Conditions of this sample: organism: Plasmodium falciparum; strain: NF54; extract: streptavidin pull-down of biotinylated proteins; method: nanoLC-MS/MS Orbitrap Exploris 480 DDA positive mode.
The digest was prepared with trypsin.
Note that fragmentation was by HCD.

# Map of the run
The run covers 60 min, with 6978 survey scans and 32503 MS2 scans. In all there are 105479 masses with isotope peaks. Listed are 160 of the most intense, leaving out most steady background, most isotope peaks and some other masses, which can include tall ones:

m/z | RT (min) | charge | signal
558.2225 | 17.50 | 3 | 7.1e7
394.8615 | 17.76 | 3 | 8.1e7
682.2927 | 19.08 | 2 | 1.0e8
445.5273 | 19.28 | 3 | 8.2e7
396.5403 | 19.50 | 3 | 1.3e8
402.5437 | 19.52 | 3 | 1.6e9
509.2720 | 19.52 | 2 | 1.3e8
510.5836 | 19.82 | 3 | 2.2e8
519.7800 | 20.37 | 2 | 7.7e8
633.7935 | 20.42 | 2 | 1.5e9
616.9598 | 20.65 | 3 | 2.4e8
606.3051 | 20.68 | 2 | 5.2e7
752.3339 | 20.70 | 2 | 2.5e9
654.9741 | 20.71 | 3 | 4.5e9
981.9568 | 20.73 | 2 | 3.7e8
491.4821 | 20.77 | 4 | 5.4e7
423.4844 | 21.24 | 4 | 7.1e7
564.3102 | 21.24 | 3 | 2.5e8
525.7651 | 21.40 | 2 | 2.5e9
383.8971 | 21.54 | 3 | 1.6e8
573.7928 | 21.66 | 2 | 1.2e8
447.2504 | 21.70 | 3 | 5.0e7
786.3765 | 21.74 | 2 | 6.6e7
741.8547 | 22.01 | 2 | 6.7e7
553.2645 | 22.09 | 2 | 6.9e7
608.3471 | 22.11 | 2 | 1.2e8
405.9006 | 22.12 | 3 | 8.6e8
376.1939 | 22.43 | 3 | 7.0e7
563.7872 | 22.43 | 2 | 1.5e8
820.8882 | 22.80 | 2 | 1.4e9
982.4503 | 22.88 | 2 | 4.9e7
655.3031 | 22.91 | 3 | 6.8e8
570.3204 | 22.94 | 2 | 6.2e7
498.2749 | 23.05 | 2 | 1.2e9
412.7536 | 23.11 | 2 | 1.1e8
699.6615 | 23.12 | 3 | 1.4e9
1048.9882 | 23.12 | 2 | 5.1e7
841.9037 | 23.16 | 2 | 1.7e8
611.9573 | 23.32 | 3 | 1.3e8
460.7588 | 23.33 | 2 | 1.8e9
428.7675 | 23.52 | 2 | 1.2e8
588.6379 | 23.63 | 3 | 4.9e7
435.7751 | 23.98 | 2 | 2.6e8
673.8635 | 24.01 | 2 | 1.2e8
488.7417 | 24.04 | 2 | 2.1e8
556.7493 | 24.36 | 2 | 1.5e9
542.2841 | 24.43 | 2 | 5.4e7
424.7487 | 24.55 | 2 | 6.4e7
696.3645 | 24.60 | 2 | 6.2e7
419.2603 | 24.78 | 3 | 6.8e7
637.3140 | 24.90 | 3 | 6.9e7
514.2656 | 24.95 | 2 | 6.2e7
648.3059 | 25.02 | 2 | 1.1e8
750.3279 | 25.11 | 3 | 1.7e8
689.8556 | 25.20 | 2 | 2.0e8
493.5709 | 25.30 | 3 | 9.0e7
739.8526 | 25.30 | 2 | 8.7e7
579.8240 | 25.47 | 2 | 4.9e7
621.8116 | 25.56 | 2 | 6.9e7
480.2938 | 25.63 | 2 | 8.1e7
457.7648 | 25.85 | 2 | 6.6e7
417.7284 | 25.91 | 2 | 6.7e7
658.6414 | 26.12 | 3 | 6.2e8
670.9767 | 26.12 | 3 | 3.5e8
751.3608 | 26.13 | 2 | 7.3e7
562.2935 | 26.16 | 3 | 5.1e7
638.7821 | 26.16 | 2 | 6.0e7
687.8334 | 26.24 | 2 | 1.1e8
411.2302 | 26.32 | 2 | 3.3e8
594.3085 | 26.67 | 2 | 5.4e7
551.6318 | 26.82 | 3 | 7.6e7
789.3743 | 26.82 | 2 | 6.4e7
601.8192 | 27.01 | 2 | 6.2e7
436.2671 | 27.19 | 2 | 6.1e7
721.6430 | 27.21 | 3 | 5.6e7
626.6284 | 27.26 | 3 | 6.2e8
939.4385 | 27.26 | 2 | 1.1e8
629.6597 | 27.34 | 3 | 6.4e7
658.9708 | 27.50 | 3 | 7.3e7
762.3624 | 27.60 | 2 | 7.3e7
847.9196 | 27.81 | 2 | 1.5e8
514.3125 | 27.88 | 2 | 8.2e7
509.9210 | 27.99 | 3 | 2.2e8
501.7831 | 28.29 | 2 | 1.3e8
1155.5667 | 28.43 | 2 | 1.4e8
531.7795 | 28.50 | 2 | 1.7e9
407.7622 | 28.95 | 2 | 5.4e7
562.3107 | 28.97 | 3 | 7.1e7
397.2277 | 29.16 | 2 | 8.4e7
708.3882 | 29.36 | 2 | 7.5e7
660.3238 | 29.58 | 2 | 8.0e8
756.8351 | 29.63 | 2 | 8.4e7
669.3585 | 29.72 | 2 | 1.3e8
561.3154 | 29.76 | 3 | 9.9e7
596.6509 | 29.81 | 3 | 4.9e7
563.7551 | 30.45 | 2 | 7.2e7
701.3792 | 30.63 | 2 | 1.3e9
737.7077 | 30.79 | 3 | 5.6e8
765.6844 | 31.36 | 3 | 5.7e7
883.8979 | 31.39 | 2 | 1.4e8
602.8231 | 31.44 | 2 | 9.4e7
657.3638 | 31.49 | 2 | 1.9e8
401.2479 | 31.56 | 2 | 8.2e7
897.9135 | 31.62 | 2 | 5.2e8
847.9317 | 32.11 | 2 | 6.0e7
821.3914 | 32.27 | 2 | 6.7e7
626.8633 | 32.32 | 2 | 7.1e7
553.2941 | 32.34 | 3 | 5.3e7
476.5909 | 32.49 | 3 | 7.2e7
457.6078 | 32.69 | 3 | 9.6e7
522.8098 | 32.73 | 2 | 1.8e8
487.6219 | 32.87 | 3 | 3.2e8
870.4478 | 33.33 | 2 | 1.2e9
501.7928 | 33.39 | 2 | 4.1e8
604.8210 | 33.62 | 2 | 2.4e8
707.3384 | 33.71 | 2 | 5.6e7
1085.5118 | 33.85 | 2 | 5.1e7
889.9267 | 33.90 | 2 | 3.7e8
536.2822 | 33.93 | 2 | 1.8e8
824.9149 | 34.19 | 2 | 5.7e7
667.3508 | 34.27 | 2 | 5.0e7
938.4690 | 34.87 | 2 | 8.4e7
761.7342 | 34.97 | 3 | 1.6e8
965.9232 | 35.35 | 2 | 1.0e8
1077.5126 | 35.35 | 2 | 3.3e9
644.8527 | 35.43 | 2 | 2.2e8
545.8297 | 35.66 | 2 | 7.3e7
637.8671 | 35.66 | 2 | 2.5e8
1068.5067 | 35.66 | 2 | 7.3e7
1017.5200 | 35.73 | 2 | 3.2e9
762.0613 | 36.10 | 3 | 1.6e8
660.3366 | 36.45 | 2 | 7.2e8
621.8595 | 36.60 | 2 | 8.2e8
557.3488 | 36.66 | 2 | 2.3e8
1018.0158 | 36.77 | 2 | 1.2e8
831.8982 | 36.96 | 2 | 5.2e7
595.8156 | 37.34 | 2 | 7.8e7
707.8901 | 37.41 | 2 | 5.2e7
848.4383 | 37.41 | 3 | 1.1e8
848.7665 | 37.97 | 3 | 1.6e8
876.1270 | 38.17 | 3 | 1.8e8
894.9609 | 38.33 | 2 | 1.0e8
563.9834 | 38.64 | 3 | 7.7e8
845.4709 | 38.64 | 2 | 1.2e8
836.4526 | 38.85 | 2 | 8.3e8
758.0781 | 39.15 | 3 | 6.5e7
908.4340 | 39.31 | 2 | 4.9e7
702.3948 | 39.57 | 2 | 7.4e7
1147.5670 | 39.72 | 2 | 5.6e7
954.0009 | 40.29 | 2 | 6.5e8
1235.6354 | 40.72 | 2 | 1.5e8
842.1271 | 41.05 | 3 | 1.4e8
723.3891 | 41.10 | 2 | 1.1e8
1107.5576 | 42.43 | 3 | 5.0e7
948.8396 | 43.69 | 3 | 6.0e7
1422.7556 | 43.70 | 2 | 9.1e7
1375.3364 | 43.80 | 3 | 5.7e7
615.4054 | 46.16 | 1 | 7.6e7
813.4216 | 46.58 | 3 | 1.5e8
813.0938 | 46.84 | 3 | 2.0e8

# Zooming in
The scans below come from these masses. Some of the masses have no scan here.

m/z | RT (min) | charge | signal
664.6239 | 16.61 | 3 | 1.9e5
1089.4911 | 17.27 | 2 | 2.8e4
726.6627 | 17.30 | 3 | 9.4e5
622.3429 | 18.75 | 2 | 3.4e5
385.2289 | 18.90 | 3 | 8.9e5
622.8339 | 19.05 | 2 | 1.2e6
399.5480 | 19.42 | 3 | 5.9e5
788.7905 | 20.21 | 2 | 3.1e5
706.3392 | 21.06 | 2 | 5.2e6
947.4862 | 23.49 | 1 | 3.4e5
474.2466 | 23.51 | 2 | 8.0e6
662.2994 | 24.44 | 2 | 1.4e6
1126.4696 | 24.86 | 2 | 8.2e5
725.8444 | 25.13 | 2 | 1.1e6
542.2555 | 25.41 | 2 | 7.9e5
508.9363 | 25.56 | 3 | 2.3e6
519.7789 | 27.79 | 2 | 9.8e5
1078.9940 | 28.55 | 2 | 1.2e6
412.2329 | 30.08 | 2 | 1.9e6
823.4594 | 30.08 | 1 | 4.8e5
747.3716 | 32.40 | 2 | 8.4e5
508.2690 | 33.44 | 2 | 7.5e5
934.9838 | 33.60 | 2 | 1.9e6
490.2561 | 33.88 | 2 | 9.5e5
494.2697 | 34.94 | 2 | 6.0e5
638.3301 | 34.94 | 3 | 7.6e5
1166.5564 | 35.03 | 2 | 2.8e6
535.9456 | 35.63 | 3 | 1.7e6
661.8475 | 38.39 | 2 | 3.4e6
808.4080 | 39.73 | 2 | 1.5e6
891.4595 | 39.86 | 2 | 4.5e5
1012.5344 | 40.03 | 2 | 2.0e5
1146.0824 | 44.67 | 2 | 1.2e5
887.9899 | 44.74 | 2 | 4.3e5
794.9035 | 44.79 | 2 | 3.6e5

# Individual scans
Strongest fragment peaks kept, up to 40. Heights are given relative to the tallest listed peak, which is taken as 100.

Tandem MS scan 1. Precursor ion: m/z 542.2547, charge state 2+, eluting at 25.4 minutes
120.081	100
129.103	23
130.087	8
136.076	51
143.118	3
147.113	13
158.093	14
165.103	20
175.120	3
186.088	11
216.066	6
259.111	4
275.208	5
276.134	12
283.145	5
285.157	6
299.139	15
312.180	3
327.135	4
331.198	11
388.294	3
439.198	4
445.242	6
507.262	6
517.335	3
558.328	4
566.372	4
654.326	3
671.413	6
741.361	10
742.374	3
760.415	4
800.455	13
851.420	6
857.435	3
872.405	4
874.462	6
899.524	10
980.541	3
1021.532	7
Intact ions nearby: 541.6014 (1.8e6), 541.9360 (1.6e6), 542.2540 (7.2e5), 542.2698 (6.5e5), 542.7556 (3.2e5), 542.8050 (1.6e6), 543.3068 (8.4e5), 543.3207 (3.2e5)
Peak identities:
147.113,y1+
507.262,y4+
654.326,y5+
741.361,y6+
872.405,y7+
129.103,y1-H2O+
130.087,y1-NH3+
120.081,immonium F
Ranking:
- NPMSFSC(cam)IK (prob. 99%)
Further peaks fit a co-eluting peptide: NAVELLNPSK (2+, m/z 542.80): b2+ 186.088, b3+ 285.157, y3+ 331.198, y4+ 445.242, y5+ 558.328, y6+ 671.413, y7+ 800.455, y8+ 899.524

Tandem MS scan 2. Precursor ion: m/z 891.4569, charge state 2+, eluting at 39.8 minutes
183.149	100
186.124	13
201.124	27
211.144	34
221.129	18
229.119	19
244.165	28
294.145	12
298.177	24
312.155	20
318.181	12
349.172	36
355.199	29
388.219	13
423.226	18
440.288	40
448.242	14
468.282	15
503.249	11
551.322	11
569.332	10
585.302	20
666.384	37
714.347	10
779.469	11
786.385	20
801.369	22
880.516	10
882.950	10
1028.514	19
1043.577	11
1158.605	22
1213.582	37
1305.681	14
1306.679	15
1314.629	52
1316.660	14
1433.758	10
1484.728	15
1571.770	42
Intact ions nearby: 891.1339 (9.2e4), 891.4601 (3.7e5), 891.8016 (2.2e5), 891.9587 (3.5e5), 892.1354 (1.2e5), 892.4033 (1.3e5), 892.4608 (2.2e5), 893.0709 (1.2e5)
Peak identities:
244.165,y2+
440.288,y4+
569.332,y5+
666.384,y6+
779.469,y7+
880.516,y8+
1043.577,y9+
1158.605,y10+
1305.681,y11+
229.119,b2+
1213.582,b10+
551.322,y5-H2O+
312.155,b3-H2O+
201.124,a2+
882.950,precursor-NH3++
423.226,internal PEPV
1306.679,y11+ isotope
Ranking:
- EVTFFDYTLPEPVPK (prob. 99%)

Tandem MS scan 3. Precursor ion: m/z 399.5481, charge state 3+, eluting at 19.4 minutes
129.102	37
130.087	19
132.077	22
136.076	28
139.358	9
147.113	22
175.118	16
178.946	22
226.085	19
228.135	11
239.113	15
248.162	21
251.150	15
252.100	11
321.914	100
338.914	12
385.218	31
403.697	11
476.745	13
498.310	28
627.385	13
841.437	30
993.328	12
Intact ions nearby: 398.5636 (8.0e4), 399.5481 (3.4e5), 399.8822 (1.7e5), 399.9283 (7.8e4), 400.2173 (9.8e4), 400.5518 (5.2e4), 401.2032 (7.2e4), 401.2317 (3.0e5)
Peak identities:
147.113,y1+
248.162,y2+
385.218,y3+
498.310,y4+
841.437,y7+
228.135,b2+
129.102,y1-H2O+
130.087,y1-NH3+
476.745,y8-NH3++
Ranking:
- INQDDIIHTK (prob. 99%)

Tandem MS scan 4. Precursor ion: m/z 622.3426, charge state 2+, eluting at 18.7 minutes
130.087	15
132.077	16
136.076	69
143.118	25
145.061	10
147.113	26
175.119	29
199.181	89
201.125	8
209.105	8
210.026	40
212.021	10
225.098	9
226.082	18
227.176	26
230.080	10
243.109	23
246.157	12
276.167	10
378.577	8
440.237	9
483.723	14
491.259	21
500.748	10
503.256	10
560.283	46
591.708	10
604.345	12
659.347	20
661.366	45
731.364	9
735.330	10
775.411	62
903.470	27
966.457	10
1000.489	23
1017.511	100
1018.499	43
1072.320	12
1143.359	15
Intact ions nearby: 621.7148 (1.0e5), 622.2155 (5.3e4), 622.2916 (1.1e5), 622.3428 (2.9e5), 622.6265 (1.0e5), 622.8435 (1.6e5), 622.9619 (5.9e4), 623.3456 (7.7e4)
Peak identities:
175.119,y1+
276.167,y2+
491.259,y4+
604.345,y5+
661.366,y6+
775.411,y7+
903.470,y8+
1017.511,y9+
227.176,b2+
1000.489,y9-NH3+
500.748,y9-NH3++
199.181,a2+
243.109,internal NQ
Ranking:
- LINQNGINTTR (prob. 99%)

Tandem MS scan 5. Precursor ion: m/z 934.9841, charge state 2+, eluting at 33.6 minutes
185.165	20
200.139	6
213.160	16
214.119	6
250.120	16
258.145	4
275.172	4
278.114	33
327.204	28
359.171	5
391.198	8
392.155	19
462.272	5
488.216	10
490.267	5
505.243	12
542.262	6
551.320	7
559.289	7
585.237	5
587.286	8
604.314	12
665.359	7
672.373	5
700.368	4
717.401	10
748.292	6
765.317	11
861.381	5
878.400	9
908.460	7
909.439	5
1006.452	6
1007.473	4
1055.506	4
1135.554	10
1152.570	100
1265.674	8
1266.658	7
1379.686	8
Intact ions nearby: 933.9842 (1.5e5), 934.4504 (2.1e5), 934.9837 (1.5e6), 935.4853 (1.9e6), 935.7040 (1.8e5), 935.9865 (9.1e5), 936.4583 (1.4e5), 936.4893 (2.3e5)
Peak identities:
275.172,y2+
551.320,y4+
665.359,y5+
908.460,y7+
1055.506,y8+
1152.570,y9+
1265.674,y10+
1379.686,y11+
213.160,b2+
327.204,b3+
490.267,b4+
604.314,b5+
717.401,b6+
258.145,y2-NH3+
1135.554,y9-NH3+
587.286,b5-NH3+
700.368,b6-NH3+
185.165,a2+
462.272,a4+
214.119,internal VN
250.120,internal NY-CO
278.114,internal NY
359.171,internal PFN
391.198,internal YNI
392.155,internal NYN
488.216,internal PFNE
505.243,internal NYNI
765.317,internal PFNENY
Ranking:
- LVNYNIPFNENYLQK (prob. 99%)

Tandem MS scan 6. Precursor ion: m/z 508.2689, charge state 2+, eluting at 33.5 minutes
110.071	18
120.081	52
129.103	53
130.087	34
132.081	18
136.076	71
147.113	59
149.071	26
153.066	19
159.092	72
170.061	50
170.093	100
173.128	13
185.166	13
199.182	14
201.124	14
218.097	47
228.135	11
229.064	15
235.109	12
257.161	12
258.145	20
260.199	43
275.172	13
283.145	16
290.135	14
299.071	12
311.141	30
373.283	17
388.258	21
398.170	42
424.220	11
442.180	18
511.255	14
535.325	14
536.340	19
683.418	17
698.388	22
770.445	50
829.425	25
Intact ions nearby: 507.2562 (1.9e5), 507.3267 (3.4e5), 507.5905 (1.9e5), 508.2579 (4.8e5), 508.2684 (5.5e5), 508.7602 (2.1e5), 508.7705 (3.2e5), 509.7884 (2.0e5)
Peak identities:
147.113,y1+
260.199,y2+
373.283,y3+
536.340,y4+
683.418,y5+
770.445,y6+
129.103,y1-H2O+
130.087,y1-NH3+
229.064,b2-NH3+
218.097,a2+
398.170,internal SFY
511.255,internal SFYI
120.081,immonium F
136.076,immonium Y
Ranking:
- NMSFYILK (prob. 99%)

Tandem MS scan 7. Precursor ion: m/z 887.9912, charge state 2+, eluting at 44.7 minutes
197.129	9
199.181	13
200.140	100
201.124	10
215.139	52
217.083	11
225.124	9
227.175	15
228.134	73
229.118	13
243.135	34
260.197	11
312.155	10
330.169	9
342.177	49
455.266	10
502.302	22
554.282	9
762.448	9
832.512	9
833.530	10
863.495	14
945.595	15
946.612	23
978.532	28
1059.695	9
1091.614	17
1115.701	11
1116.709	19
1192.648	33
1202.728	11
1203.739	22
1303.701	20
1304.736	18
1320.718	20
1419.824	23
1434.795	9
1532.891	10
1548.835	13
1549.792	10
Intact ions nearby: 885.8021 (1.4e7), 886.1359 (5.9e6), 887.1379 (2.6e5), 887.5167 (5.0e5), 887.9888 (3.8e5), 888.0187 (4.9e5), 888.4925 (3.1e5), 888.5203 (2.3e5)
Peak identities:
260.197,y2+
502.302,y4+
762.448,y6+
863.495,y7+
978.532,y8+
1091.614,y9+
1192.648,y10+
1320.718,y11+
228.134,b2+
342.177,b3+
455.266,b4+
1303.701,y11-NH3+
200.140,a2+
197.129,internal TI-H2O
201.124,internal ID-CO
215.139,internal TI
217.083,internal DT
229.118,internal ID
312.155,internal TID-H2O
330.169,internal TID
Ranking:
- NINIQTIDTFINQLK (prob. 99%)

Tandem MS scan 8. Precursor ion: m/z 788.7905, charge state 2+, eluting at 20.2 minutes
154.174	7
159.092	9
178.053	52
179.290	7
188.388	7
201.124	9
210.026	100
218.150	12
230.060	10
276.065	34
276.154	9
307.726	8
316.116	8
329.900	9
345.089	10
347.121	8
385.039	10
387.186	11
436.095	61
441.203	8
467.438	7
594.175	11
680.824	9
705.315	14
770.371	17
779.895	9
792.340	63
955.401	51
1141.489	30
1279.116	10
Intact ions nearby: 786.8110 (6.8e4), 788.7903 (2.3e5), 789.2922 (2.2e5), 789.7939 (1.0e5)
Peak identities:
276.154,y2+
705.315,y6+
792.340,y7+
955.401,y8+
1141.489,y9+
276.065,b2+
436.095,b3+
387.186,y3-H2O+
347.121,internal C(cam)W
159.092,immonium W
Ranking:
- C(cam)DC(cam)WYSANDEEK (prob. 99%)

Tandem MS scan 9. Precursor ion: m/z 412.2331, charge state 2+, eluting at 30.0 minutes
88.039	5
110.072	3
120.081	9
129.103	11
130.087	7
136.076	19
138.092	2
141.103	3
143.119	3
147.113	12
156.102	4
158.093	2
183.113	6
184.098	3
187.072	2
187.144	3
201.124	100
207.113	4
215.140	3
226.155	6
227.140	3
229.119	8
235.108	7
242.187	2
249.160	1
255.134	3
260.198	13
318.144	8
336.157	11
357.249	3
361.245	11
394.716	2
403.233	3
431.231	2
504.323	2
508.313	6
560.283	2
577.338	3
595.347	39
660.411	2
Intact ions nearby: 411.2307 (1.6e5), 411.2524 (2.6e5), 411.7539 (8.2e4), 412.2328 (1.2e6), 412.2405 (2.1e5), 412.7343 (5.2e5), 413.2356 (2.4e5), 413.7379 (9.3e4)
Peak identities:
147.113,y1+
260.198,y2+
361.245,y3+
508.313,y4+
595.347,y5+
229.119,b2+
129.103,y1-H2O+
130.087,y1-NH3+
242.187,y2-H2O+
577.338,y5-H2O+
88.039,a1+
201.124,a2+
187.144,internal TL-CO
207.113,internal SF-CO
215.140,internal TL
235.108,internal SF
318.144,internal SFT-H2O
336.157,internal SFT
120.081,immonium F
Ranking:
- DLSFTLK (prob. 90%)

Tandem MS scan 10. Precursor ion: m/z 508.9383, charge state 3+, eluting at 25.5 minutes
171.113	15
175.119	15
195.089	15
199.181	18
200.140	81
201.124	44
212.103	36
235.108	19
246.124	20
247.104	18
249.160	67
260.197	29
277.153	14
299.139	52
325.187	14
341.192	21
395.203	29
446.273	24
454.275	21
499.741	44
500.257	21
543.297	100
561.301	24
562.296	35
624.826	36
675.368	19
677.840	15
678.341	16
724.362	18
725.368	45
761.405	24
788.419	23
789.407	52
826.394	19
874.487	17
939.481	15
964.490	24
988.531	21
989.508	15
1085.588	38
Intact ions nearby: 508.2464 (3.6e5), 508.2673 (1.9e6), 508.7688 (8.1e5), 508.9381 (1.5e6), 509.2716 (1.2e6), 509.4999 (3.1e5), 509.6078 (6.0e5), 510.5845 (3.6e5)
Peak identities:
260.197,y2+
761.405,y6+
874.487,y7+
988.531,y8+
1085.588,y9+
543.297,y9++
624.826,y10++
277.153,b2+
249.160,a2+
325.187,internal PNI
Ranking:
- IYYPNIKEDEIK (prob. 99%)

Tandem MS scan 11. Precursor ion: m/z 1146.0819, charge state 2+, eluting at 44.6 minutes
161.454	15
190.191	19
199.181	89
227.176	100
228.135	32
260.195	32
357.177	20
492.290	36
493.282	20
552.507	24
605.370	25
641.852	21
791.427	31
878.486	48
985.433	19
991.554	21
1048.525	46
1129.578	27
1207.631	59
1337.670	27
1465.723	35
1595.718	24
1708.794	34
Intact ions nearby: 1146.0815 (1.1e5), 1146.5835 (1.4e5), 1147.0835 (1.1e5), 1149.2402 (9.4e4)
Peak identities:
260.195,y2+
492.290,y4+
605.370,y5+
878.486,y7+
991.554,y8+
1207.631,y10+
1465.723,y12+
1708.794,y14+
227.176,b2+
199.181,a2+
228.135,internal LN
357.177,internal LNE
Ranking:
- IILNENEEESELSWLTMLK (prob. 99%)

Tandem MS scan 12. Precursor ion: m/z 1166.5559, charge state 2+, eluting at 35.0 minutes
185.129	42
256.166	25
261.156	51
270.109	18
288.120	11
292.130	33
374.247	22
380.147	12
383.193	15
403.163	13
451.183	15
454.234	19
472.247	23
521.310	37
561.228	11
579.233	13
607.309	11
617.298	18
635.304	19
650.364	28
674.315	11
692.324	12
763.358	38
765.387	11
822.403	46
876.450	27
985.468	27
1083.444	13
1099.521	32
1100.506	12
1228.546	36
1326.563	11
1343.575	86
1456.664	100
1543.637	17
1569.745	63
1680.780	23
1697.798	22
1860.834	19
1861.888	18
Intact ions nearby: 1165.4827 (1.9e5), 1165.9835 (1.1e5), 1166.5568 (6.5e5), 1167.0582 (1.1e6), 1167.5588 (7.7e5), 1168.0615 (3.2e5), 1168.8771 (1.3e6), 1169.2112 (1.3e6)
Peak identities:
261.156,y2+
374.247,y3+
521.310,y4+
765.387,y6+
822.403,y7+
985.468,y8+
1099.521,y9+
1228.546,y10+
1343.575,y11+
1456.664,y12+
1569.745,y13+
1697.798,y14+
185.129,b2+
256.166,b3+
472.247,b5+
635.304,b6+
763.358,b7+
876.450,b8+
1326.563,y11-NH3+
1680.780,y14-NH3+
454.234,b5-H2O+
617.298,b6-H2O+
607.309,a6+
270.109,internal ASE-H2O
288.120,internal ASE
292.130,internal YQ
380.147,internal SEY
451.183,internal ASEY
Ranking:
- ALASEYQILDENYGDEFINK (prob. 99%)

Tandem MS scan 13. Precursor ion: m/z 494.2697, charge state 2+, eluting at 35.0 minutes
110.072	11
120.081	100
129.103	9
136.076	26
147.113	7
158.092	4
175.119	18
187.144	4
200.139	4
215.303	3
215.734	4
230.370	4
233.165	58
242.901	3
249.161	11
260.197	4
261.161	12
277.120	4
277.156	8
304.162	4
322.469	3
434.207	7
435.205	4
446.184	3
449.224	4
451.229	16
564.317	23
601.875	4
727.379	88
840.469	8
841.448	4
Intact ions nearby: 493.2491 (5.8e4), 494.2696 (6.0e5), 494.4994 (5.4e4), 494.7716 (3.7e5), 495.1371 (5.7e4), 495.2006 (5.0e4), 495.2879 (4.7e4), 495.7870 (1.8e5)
Peak identities:
175.119,y1+
304.162,y2+
451.229,y3+
564.317,y4+
727.379,y5+
840.469,y6+
261.161,b2+
158.092,y1-NH3+
434.207,y3-NH3+
233.165,a2+
249.161,internal IY-CO
277.120,internal FE
277.156,internal IY
120.081,immonium F
136.076,immonium Y
Ranking:
- FIYLFER (prob. 99%)

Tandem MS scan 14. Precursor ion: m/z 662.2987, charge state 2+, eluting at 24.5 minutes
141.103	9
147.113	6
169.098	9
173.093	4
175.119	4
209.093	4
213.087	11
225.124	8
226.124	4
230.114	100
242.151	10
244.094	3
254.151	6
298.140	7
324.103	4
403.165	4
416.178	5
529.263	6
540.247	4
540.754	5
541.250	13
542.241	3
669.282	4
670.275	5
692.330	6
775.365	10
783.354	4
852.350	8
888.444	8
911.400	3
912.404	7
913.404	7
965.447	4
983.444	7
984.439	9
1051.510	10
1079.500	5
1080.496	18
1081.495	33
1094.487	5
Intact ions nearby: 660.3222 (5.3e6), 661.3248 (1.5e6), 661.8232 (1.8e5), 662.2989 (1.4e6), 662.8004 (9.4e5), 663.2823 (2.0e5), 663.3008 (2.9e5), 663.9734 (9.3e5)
Peak identities:
230.114,y2+
416.178,b4+
529.263,b5+
692.330,b6+
852.350,b7+
965.447,b8+
1094.487,b9+
213.087,y2-NH3+
403.165,internal C(cam)IE
Ranking:
- DKGDIYC(cam)IEPN (prob. 99%)

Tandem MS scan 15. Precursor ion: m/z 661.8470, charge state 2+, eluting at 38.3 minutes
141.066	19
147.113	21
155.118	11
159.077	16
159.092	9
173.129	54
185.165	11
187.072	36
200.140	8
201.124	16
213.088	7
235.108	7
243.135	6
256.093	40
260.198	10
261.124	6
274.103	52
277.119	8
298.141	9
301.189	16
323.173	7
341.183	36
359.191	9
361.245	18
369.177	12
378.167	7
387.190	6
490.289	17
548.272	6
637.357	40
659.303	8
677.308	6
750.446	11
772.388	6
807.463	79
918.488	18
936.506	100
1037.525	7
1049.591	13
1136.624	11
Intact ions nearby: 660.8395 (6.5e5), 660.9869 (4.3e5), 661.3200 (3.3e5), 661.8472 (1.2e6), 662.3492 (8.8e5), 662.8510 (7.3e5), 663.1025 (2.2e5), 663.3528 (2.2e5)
Peak identities:
147.113,y1+
260.198,y2+
361.245,y3+
490.289,y4+
637.357,y5+
750.446,y6+
807.463,y7+
936.506,y8+
1049.591,y9+
1136.624,y10+
187.072,b2+
274.103,b3+
387.190,b4+
918.488,y8-H2O+
256.093,b3-H2O+
369.177,b4-H2O+
159.077,a2+
359.191,a4+
173.129,internal SI-CO
201.124,internal SI
243.135,internal IE
277.119,internal FE
378.167,internal FET
Ranking:
- ADSIEGIFETLK (prob. 99%)

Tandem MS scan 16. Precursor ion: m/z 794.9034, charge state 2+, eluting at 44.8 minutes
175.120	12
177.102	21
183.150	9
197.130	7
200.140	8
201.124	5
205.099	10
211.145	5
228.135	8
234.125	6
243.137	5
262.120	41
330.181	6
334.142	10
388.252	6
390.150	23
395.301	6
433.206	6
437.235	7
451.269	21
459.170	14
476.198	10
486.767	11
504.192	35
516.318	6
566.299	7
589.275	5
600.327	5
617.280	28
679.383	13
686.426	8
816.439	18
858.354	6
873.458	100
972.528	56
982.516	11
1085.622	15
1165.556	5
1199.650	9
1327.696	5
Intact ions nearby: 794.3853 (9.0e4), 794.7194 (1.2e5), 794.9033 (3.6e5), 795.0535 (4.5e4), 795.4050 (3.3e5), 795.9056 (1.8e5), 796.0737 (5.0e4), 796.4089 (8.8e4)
Peak identities:
175.120,y1+
451.269,y3+
566.299,y4+
679.383,y5+
816.439,y6+
873.458,y7+
437.235,y7++
972.528,y8+
486.767,y8++
1085.622,y9+
1199.650,y10+
600.327,y10++
390.150,b3+
504.192,b4+
617.280,b5+
476.198,a4+
200.140,internal NL-CO
228.135,internal NL
234.125,internal FN-CO
262.120,internal FN
Ranking:
- C(pyrocam)VFNLVGHLDYIR (prob. 70%)

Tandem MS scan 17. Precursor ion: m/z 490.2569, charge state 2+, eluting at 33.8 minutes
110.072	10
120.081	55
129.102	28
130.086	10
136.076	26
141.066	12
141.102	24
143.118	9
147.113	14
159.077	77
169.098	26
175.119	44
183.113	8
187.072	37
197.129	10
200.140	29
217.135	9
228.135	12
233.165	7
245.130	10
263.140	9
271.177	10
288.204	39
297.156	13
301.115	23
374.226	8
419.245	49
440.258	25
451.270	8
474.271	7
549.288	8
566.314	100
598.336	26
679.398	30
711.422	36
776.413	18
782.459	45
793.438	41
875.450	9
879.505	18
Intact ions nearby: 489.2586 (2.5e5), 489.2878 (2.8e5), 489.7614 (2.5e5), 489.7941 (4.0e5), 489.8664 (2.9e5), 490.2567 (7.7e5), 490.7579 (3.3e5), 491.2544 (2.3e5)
Peak identities:
175.119,y1+
288.204,y2+
419.245,y3+
566.314,y4+
679.398,y5+
793.438,y6+
187.072,b2+
301.115,b3+
271.177,y2-NH3+
549.288,y4-NH3+
776.413,y6-NH3+
159.077,a2+
200.140,internal NL-CO
217.135,internal ML-CO
228.135,internal NL
245.130,internal ML
120.081,immonium F
Ranking:
- DANLFMLR (prob. 99%)
Further peaks fit a co-eluting peptide: VPALFIYR (2+, m/z 489.79): b2+ 197.129, y3+ 451.270, y4+ 598.336, y5+ 711.422, y6+ 782.459, y7+ 879.505

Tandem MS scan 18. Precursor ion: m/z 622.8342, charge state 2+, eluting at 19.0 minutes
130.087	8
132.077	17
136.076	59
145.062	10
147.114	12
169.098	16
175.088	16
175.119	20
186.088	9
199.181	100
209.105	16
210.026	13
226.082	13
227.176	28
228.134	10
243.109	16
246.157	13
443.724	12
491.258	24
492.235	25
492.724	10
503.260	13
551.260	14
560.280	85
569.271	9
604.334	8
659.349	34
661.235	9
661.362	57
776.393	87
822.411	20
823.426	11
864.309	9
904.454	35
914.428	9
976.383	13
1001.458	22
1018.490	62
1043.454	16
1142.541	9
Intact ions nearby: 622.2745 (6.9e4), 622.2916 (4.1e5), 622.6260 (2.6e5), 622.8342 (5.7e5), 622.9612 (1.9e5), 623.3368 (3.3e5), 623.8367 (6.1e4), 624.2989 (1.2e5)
Against scan 4, the neutral mass is about 0.98 Da heavier. Recurring here: that scan's b2+, y1+, y4+, y5+ and y6+. Moved by the same mass: scan 4's y7+ to 776.393, y8+ to 904.454, y9+ to 1018.490.
Peak identities:
175.119,y1+
491.258,y4+
604.334,y5+
661.362,y6+
776.393,y7+
904.454,y8+
1018.490,y9+
227.176,b2+
443.724,y8-H2O++
1001.458,y9-NH3+
199.181,a2+
228.134,internal IN
243.109,internal NQ
Ranking:
- LINQN(deam)GINTTR (prob. 99%)

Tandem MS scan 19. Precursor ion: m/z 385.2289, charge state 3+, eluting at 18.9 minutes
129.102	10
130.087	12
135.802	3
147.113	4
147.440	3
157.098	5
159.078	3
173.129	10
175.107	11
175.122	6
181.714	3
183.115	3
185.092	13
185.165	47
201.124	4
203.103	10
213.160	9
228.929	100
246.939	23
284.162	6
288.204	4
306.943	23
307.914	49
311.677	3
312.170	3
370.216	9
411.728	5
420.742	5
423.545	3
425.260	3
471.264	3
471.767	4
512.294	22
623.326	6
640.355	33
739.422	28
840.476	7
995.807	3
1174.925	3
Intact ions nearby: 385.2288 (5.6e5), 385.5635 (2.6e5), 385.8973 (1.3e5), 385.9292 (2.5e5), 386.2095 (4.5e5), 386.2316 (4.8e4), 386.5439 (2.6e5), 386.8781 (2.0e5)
Peak identities:
175.122,y1+
288.204,y2+
425.260,y3+
512.294,y4+
640.355,y5+
739.422,y6+
370.216,y6++
840.476,y7+
420.742,y7++
471.264,y8++
213.160,b2+
623.326,y5-NH3+
311.677,y5-H2O++
312.170,y5-NH3++
411.728,y7-H2O++
185.165,a2+
Ranking:
- LVTTVQSHIR (prob. 99%)

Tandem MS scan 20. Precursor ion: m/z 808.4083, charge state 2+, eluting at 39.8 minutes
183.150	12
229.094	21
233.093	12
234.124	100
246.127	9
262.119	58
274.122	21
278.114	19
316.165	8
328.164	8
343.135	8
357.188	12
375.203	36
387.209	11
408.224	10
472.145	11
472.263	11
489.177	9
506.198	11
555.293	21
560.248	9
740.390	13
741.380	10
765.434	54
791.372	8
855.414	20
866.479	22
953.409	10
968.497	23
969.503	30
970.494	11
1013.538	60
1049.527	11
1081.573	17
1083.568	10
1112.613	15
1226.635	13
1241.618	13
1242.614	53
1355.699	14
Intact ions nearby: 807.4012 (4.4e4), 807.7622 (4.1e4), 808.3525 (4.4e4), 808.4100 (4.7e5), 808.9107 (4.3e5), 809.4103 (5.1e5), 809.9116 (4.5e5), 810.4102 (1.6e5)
Peak identities:
740.390,y6+
855.414,y7+
968.497,y8+
1081.573,y9+
1241.618,y10+
262.119,b2+
375.203,b3+
357.188,b3-H2O+
234.124,a2+
387.209,internal IC(cam)L
Ranking:
- NFIC(cam)LIDTYDTLK (prob. 99%)

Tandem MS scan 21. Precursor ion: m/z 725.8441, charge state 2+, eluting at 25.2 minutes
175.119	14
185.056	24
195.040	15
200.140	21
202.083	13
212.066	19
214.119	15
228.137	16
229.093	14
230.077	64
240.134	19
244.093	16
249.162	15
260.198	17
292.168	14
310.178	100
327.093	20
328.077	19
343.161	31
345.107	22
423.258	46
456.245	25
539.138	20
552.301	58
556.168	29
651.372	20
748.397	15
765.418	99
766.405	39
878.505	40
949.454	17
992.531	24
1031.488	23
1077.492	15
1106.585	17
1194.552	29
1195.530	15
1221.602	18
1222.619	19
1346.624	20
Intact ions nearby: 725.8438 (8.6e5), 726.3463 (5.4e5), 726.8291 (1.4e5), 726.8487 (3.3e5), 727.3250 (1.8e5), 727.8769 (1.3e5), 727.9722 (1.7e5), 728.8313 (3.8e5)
Peak identities:
310.178,y2+
423.258,y3+
552.301,y4+
651.372,y5+
765.418,y6+
878.505,y7+
992.531,y8+
1106.585,y9+
1221.602,y10+
230.077,b2+
345.107,b3+
292.168,y2-H2O+
748.397,y6-NH3+
212.066,b2-H2O+
327.093,b3-H2O+
328.077,b3-NH3+
556.168,b5-NH3+
202.083,a2+
214.119,internal NV
229.093,internal NN
343.161,internal NVE
456.245,internal INVE
Ranking:
- DNDNNINVEIYK (prob. 99%)

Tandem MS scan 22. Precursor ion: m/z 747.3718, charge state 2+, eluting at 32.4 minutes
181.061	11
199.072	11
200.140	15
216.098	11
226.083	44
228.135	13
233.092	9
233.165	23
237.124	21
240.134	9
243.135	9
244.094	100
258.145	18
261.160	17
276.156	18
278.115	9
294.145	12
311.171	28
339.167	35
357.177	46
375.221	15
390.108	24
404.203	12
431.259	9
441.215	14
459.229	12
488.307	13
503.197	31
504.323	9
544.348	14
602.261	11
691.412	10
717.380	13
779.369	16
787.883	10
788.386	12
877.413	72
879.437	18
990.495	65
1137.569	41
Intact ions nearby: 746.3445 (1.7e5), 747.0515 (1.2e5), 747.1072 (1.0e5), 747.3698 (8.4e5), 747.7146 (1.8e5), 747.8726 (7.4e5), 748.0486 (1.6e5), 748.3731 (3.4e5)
Peak identities:
276.156,y2+
375.221,y3+
488.307,y4+
717.380,y6+
877.413,y7+
990.495,y8+
1137.569,y9+
244.094,b2+
357.177,b3+
258.145,y2-H2O+
226.083,b2-H2O+
339.167,b3-H2O+
216.098,a2+
200.140,internal NL-CO
228.135,internal NL
233.165,internal LF-CO
261.160,internal LF
390.108,internal C(cam)ND
503.197,internal IC(cam)ND
Ranking:
- ENLFIC(cam)NDLVEK (prob. 99%)

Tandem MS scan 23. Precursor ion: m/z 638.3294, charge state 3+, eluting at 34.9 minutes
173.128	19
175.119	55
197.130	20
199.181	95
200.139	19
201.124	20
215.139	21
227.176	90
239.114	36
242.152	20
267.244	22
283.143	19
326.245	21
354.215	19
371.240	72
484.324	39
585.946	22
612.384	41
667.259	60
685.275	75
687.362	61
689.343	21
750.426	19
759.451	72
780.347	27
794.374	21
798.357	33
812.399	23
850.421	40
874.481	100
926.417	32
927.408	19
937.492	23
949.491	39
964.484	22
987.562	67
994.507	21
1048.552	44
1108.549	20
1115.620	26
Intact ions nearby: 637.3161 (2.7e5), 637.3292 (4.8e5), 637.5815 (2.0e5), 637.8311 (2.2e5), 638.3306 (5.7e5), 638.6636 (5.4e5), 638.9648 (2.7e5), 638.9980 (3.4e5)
Peak identities:
175.119,y1+
371.240,y3+
484.324,y4+
612.384,y5+
759.451,y6+
874.481,y7+
987.562,y8+
1115.620,y9+
239.114,b2+
685.275,b6+
798.357,b7+
926.417,b8+
354.215,y3-NH3+
667.259,b6-H2O+
780.347,b7-H2O+
197.130,internal PV
215.139,internal TI
242.152,internal IQ
Ranking:
- THQC(cam)GTIQLDFQLPVR (prob. 99%)

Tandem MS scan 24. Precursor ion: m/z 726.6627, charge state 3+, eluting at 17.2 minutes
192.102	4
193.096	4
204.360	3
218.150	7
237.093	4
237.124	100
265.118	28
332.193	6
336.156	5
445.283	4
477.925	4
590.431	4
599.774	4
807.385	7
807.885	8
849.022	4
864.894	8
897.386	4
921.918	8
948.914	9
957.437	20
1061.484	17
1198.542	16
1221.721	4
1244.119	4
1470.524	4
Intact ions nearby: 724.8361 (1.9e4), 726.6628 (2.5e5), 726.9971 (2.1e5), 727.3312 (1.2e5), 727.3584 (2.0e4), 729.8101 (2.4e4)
Peak identities:
218.150,y2+
332.193,y3+
445.283,y4+
1061.484,y10+
1198.542,y11+
599.774,y11++
807.385,y15++
864.894,y16++
921.918,y17++
957.437,y18++
265.118,b2+
336.156,b3+
948.914,y18-NH3++
237.124,a2+
807.885,y15++ isotope
Ranking:
- TYANDSTNIHGDNNTDLNAK (prob. 90%)

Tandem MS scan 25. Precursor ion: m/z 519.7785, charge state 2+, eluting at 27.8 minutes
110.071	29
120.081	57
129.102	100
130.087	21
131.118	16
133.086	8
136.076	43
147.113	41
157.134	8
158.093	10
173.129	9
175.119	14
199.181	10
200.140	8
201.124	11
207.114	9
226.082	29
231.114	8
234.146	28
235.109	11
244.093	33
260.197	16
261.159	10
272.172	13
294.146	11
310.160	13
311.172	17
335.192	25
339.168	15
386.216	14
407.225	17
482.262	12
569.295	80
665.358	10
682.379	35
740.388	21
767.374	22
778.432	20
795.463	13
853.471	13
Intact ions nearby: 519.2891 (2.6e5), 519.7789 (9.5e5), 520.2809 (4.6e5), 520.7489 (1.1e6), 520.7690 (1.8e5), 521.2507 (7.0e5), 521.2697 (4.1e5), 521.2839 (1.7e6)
Peak identities:
147.113,y1+
234.146,y2+
335.192,y3+
482.262,y4+
569.295,y5+
682.379,y6+
795.463,y7+
244.093,b2+
129.102,y1-H2O+
130.087,y1-NH3+
665.358,y6-NH3+
778.432,y7-NH3+
226.082,b2-H2O+
339.168,b3-H2O+
173.129,internal IS-CO
201.124,internal IS
207.114,internal SF-CO
235.109,internal SF
120.081,immonium F
Ranking:
- ENLISFTSK (prob. 99%)

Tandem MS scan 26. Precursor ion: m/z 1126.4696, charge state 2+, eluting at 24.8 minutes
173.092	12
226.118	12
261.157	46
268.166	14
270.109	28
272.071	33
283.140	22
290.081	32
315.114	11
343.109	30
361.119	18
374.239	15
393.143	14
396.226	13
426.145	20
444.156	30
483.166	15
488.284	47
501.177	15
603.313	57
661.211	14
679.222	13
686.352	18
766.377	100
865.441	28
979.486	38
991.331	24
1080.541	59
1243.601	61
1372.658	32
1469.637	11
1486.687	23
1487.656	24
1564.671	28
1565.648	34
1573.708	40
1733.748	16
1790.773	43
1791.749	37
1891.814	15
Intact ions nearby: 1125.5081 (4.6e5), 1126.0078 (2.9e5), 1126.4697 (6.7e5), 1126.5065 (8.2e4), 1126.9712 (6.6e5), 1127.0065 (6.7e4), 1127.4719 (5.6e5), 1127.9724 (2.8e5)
Peak identities:
261.157,y2+
374.239,y3+
488.284,y4+
603.313,y5+
766.377,y6+
865.441,y7+
979.486,y8+
1080.541,y9+
1243.601,y10+
1372.658,y11+
1486.687,y12+
1573.708,y13+
1733.748,y14+
1790.773,y15+
1891.814,y16+
290.081,b2+
361.119,b3+
679.222,b6+
272.071,b2-H2O+
343.109,b3-H2O+
444.156,b4-H2O+
501.177,b5-H2O+
661.211,b6-H2O+
991.331,b9-H2O+
173.092,internal AT
393.143,internal YDN
Ranking:
- EC(cam)ATGC(cam)SNEYTNVYDNLNK (prob. 99%)

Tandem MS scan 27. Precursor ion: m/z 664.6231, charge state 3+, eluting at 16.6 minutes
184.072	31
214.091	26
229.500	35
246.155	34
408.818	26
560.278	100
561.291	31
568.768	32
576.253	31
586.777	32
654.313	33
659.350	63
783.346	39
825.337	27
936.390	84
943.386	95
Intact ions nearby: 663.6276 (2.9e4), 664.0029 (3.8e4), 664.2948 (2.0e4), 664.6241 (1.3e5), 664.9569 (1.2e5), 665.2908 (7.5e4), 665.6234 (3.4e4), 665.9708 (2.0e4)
Peak identities:
654.313,y5+
783.346,y6+
943.386,y7+
936.390,b8+
576.253,b5-NH3+
Ranking:
- NNNIHNDNIC(cam)EENTYK (prob. 90%)

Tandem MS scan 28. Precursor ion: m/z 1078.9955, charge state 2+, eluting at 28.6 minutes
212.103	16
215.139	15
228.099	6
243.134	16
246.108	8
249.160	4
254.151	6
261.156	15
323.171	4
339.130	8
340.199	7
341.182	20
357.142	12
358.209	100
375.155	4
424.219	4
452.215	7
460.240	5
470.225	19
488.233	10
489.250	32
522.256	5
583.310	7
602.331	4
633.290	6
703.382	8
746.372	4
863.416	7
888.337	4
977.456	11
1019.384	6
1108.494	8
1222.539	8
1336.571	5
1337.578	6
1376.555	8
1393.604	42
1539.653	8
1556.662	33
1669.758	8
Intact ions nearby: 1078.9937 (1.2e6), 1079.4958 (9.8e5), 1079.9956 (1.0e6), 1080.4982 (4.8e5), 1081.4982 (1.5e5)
Peak identities:
261.156,y2+
358.209,y3+
489.250,y4+
602.331,y5+
703.382,y6+
863.416,y7+
977.456,y8+
1108.494,y9+
1222.539,y10+
1336.571,y11+
1393.604,y12+
1556.662,y13+
1669.758,y14+
243.134,b2+
488.233,b5+
340.199,y3-H2O+
341.182,y3-NH3+
1539.653,y13-NH3+
470.225,b5-H2O+
583.310,b6-H2O+
746.372,b7-H2O+
215.139,a2+
460.240,a5+
212.103,internal PN
228.099,internal SGT-H2O
246.108,internal SGT
1337.578,y11+ isotope
Ranking:
- IESGTLYGNNMNC(cam)TLMPNK (prob. 99%)

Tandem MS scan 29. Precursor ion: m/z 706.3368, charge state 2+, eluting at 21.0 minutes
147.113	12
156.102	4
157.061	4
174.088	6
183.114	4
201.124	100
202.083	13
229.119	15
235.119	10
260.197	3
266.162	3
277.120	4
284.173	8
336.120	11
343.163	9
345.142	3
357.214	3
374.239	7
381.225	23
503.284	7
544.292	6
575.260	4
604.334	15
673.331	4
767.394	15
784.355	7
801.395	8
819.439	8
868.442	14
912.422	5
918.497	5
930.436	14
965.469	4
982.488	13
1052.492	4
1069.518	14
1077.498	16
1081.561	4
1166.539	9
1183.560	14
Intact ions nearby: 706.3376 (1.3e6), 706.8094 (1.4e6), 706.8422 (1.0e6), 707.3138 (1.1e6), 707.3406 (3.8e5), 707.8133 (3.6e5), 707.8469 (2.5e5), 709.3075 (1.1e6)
Peak identities:
147.113,y1+
260.197,y2+
374.239,y3+
503.284,y4+
604.334,y5+
767.394,y6+
868.442,y7+
982.488,y8+
1069.518,y9+
1183.560,y10+
229.119,b2+
343.163,b3+
357.214,y3-NH3+
965.469,y8-NH3+
1052.492,y9-NH3+
1166.539,y10-NH3+
201.124,a2+
174.088,internal NS-CO
202.083,internal NS
345.142,internal TEN
Ranking:
- DINSNTYTENIK (prob. 90%)
Further peaks fit a co-eluting peptide: DGYFEQEYPHK (2+, m/z 706.81): y2+ 284.173, b3+ 336.120, y3+ 381.225, y4+ 544.292, y5+ 673.331, y6+ 801.395, y7+ 930.436, y8+ 1077.498

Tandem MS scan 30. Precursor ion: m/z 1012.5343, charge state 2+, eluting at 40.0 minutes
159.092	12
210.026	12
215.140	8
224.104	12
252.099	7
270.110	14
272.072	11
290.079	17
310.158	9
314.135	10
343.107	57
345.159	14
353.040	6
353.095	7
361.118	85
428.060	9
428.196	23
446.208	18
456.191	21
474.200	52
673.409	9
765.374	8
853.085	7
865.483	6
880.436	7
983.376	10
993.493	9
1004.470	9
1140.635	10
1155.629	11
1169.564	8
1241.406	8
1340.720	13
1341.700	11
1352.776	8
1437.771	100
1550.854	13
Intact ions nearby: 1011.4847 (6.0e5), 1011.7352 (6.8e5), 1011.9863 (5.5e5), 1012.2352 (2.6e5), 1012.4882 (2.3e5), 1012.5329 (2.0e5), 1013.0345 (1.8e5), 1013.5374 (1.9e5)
Peak identities:
673.409,y5+
1140.635,y9+
1340.720,y11+
1437.771,y12+
1550.854,y13+
290.079,b2+
361.118,b3+
474.200,b4+
272.072,b2-H2O+
343.107,b3-H2O+
456.191,b4-H2O+
446.208,a4+
345.159,internal C(cam)AI
159.092,immonium W
Ranking:
- EC(cam)AIIPAEEPQINLWIK (prob. 90%)

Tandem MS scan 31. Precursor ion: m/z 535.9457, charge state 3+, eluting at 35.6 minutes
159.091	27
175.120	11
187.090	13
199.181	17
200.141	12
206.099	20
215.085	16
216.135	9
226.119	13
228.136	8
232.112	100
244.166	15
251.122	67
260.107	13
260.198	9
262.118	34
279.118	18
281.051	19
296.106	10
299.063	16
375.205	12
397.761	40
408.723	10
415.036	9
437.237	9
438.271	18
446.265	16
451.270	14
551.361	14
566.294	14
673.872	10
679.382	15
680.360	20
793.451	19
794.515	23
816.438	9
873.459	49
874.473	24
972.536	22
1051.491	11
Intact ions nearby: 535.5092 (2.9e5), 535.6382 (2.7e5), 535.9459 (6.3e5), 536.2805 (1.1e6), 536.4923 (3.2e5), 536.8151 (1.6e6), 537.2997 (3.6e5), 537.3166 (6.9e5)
Peak identities:
175.120,y1+
451.270,y3+
566.294,y4+
679.382,y5+
816.438,y6+
408.723,y6++
873.459,y7+
437.237,y7++
972.536,y8+
673.872,y11++
260.107,b2+
232.112,a2+
375.205,internal FNL
Ranking:
- C(cam)VFNLVGHLDYIR (prob. 99%)

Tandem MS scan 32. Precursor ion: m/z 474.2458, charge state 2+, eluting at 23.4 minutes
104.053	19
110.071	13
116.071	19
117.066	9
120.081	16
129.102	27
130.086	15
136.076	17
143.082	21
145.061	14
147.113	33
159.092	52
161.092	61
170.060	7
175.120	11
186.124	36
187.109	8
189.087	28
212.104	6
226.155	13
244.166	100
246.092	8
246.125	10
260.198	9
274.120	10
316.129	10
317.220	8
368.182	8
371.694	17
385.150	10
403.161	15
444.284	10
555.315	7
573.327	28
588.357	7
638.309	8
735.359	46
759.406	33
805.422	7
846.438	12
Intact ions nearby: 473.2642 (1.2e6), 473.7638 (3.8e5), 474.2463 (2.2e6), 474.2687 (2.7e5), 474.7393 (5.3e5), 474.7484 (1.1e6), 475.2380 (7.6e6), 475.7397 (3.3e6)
Peak identities:
147.113,y1+
244.166,y2+
444.284,y4+
573.327,y5+
759.406,y6+
846.438,y7+
189.087,b2+
129.102,y1-H2O+
130.086,y1-NH3+
226.155,y2-H2O+
555.315,y5-H2O+
371.694,y6-NH3++
161.092,a2+
246.125,internal SW-CO
274.120,internal SW
316.129,internal WE
385.150,internal SWE-H2O
403.161,internal SWE
159.092,immonium W
Ranking:
- TSWESIPK (prob. 99%)

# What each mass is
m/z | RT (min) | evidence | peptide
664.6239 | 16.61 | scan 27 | NNNIHNDNIC(cam)EENTYK
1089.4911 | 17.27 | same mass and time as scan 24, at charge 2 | TYANDSTNIHGDNNTDLNAK
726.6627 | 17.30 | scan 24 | TYANDSTNIHGDNNTDLNAK
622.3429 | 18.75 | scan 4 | LINQNGINTTR
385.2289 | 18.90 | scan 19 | LVTTVQSHIR
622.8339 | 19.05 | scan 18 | LINQN(deam)GINTTR
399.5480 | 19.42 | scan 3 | INQDDIIHTK
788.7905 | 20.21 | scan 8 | C(cam)DC(cam)WYSANDEEK
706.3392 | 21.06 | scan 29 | DINSNTYTENIK
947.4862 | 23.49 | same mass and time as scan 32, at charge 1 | TSWESIPK
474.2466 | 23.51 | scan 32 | TSWESIPK
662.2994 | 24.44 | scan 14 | DKGDIYC(cam)IEPN
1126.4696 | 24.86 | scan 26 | EC(cam)ATGC(cam)SNEYTNVYDNLNK
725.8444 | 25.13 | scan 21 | DNDNNINVEIYK
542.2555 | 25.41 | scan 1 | NPMSFSC(cam)IK
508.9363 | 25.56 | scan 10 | IYYPNIKEDEIK
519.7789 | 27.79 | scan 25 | ENLISFTSK
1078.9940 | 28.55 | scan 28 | IESGTLYGNNMNC(cam)TLMPNK
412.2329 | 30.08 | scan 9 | DLSFTLK
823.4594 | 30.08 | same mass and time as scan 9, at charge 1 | DLSFTLK
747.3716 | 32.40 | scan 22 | ENLFIC(cam)NDLVEK
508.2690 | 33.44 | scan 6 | NMSFYILK
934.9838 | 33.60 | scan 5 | LVNYNIPFNENYLQK
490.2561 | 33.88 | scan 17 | DANLFMLR
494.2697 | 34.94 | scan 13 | FIYLFER
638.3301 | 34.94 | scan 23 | THQC(cam)GTIQLDFQLPVR
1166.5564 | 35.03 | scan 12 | ALASEYQILDENYGDEFINK
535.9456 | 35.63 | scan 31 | C(cam)VFNLVGHLDYIR
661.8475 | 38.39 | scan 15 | ADSIEGIFETLK
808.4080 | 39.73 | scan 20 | NFIC(cam)LIDTYDTLK
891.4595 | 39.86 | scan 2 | EVTFFDYTLPEPVPK
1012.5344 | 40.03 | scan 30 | EC(cam)AIIPAEEPQINLWIK
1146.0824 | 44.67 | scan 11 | IILNENEEESELSWLTMLK
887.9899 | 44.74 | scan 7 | NINIQTIDTFINQLK
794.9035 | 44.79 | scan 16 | C(pyrocam)VFNLVGHLDYIR (uncertain)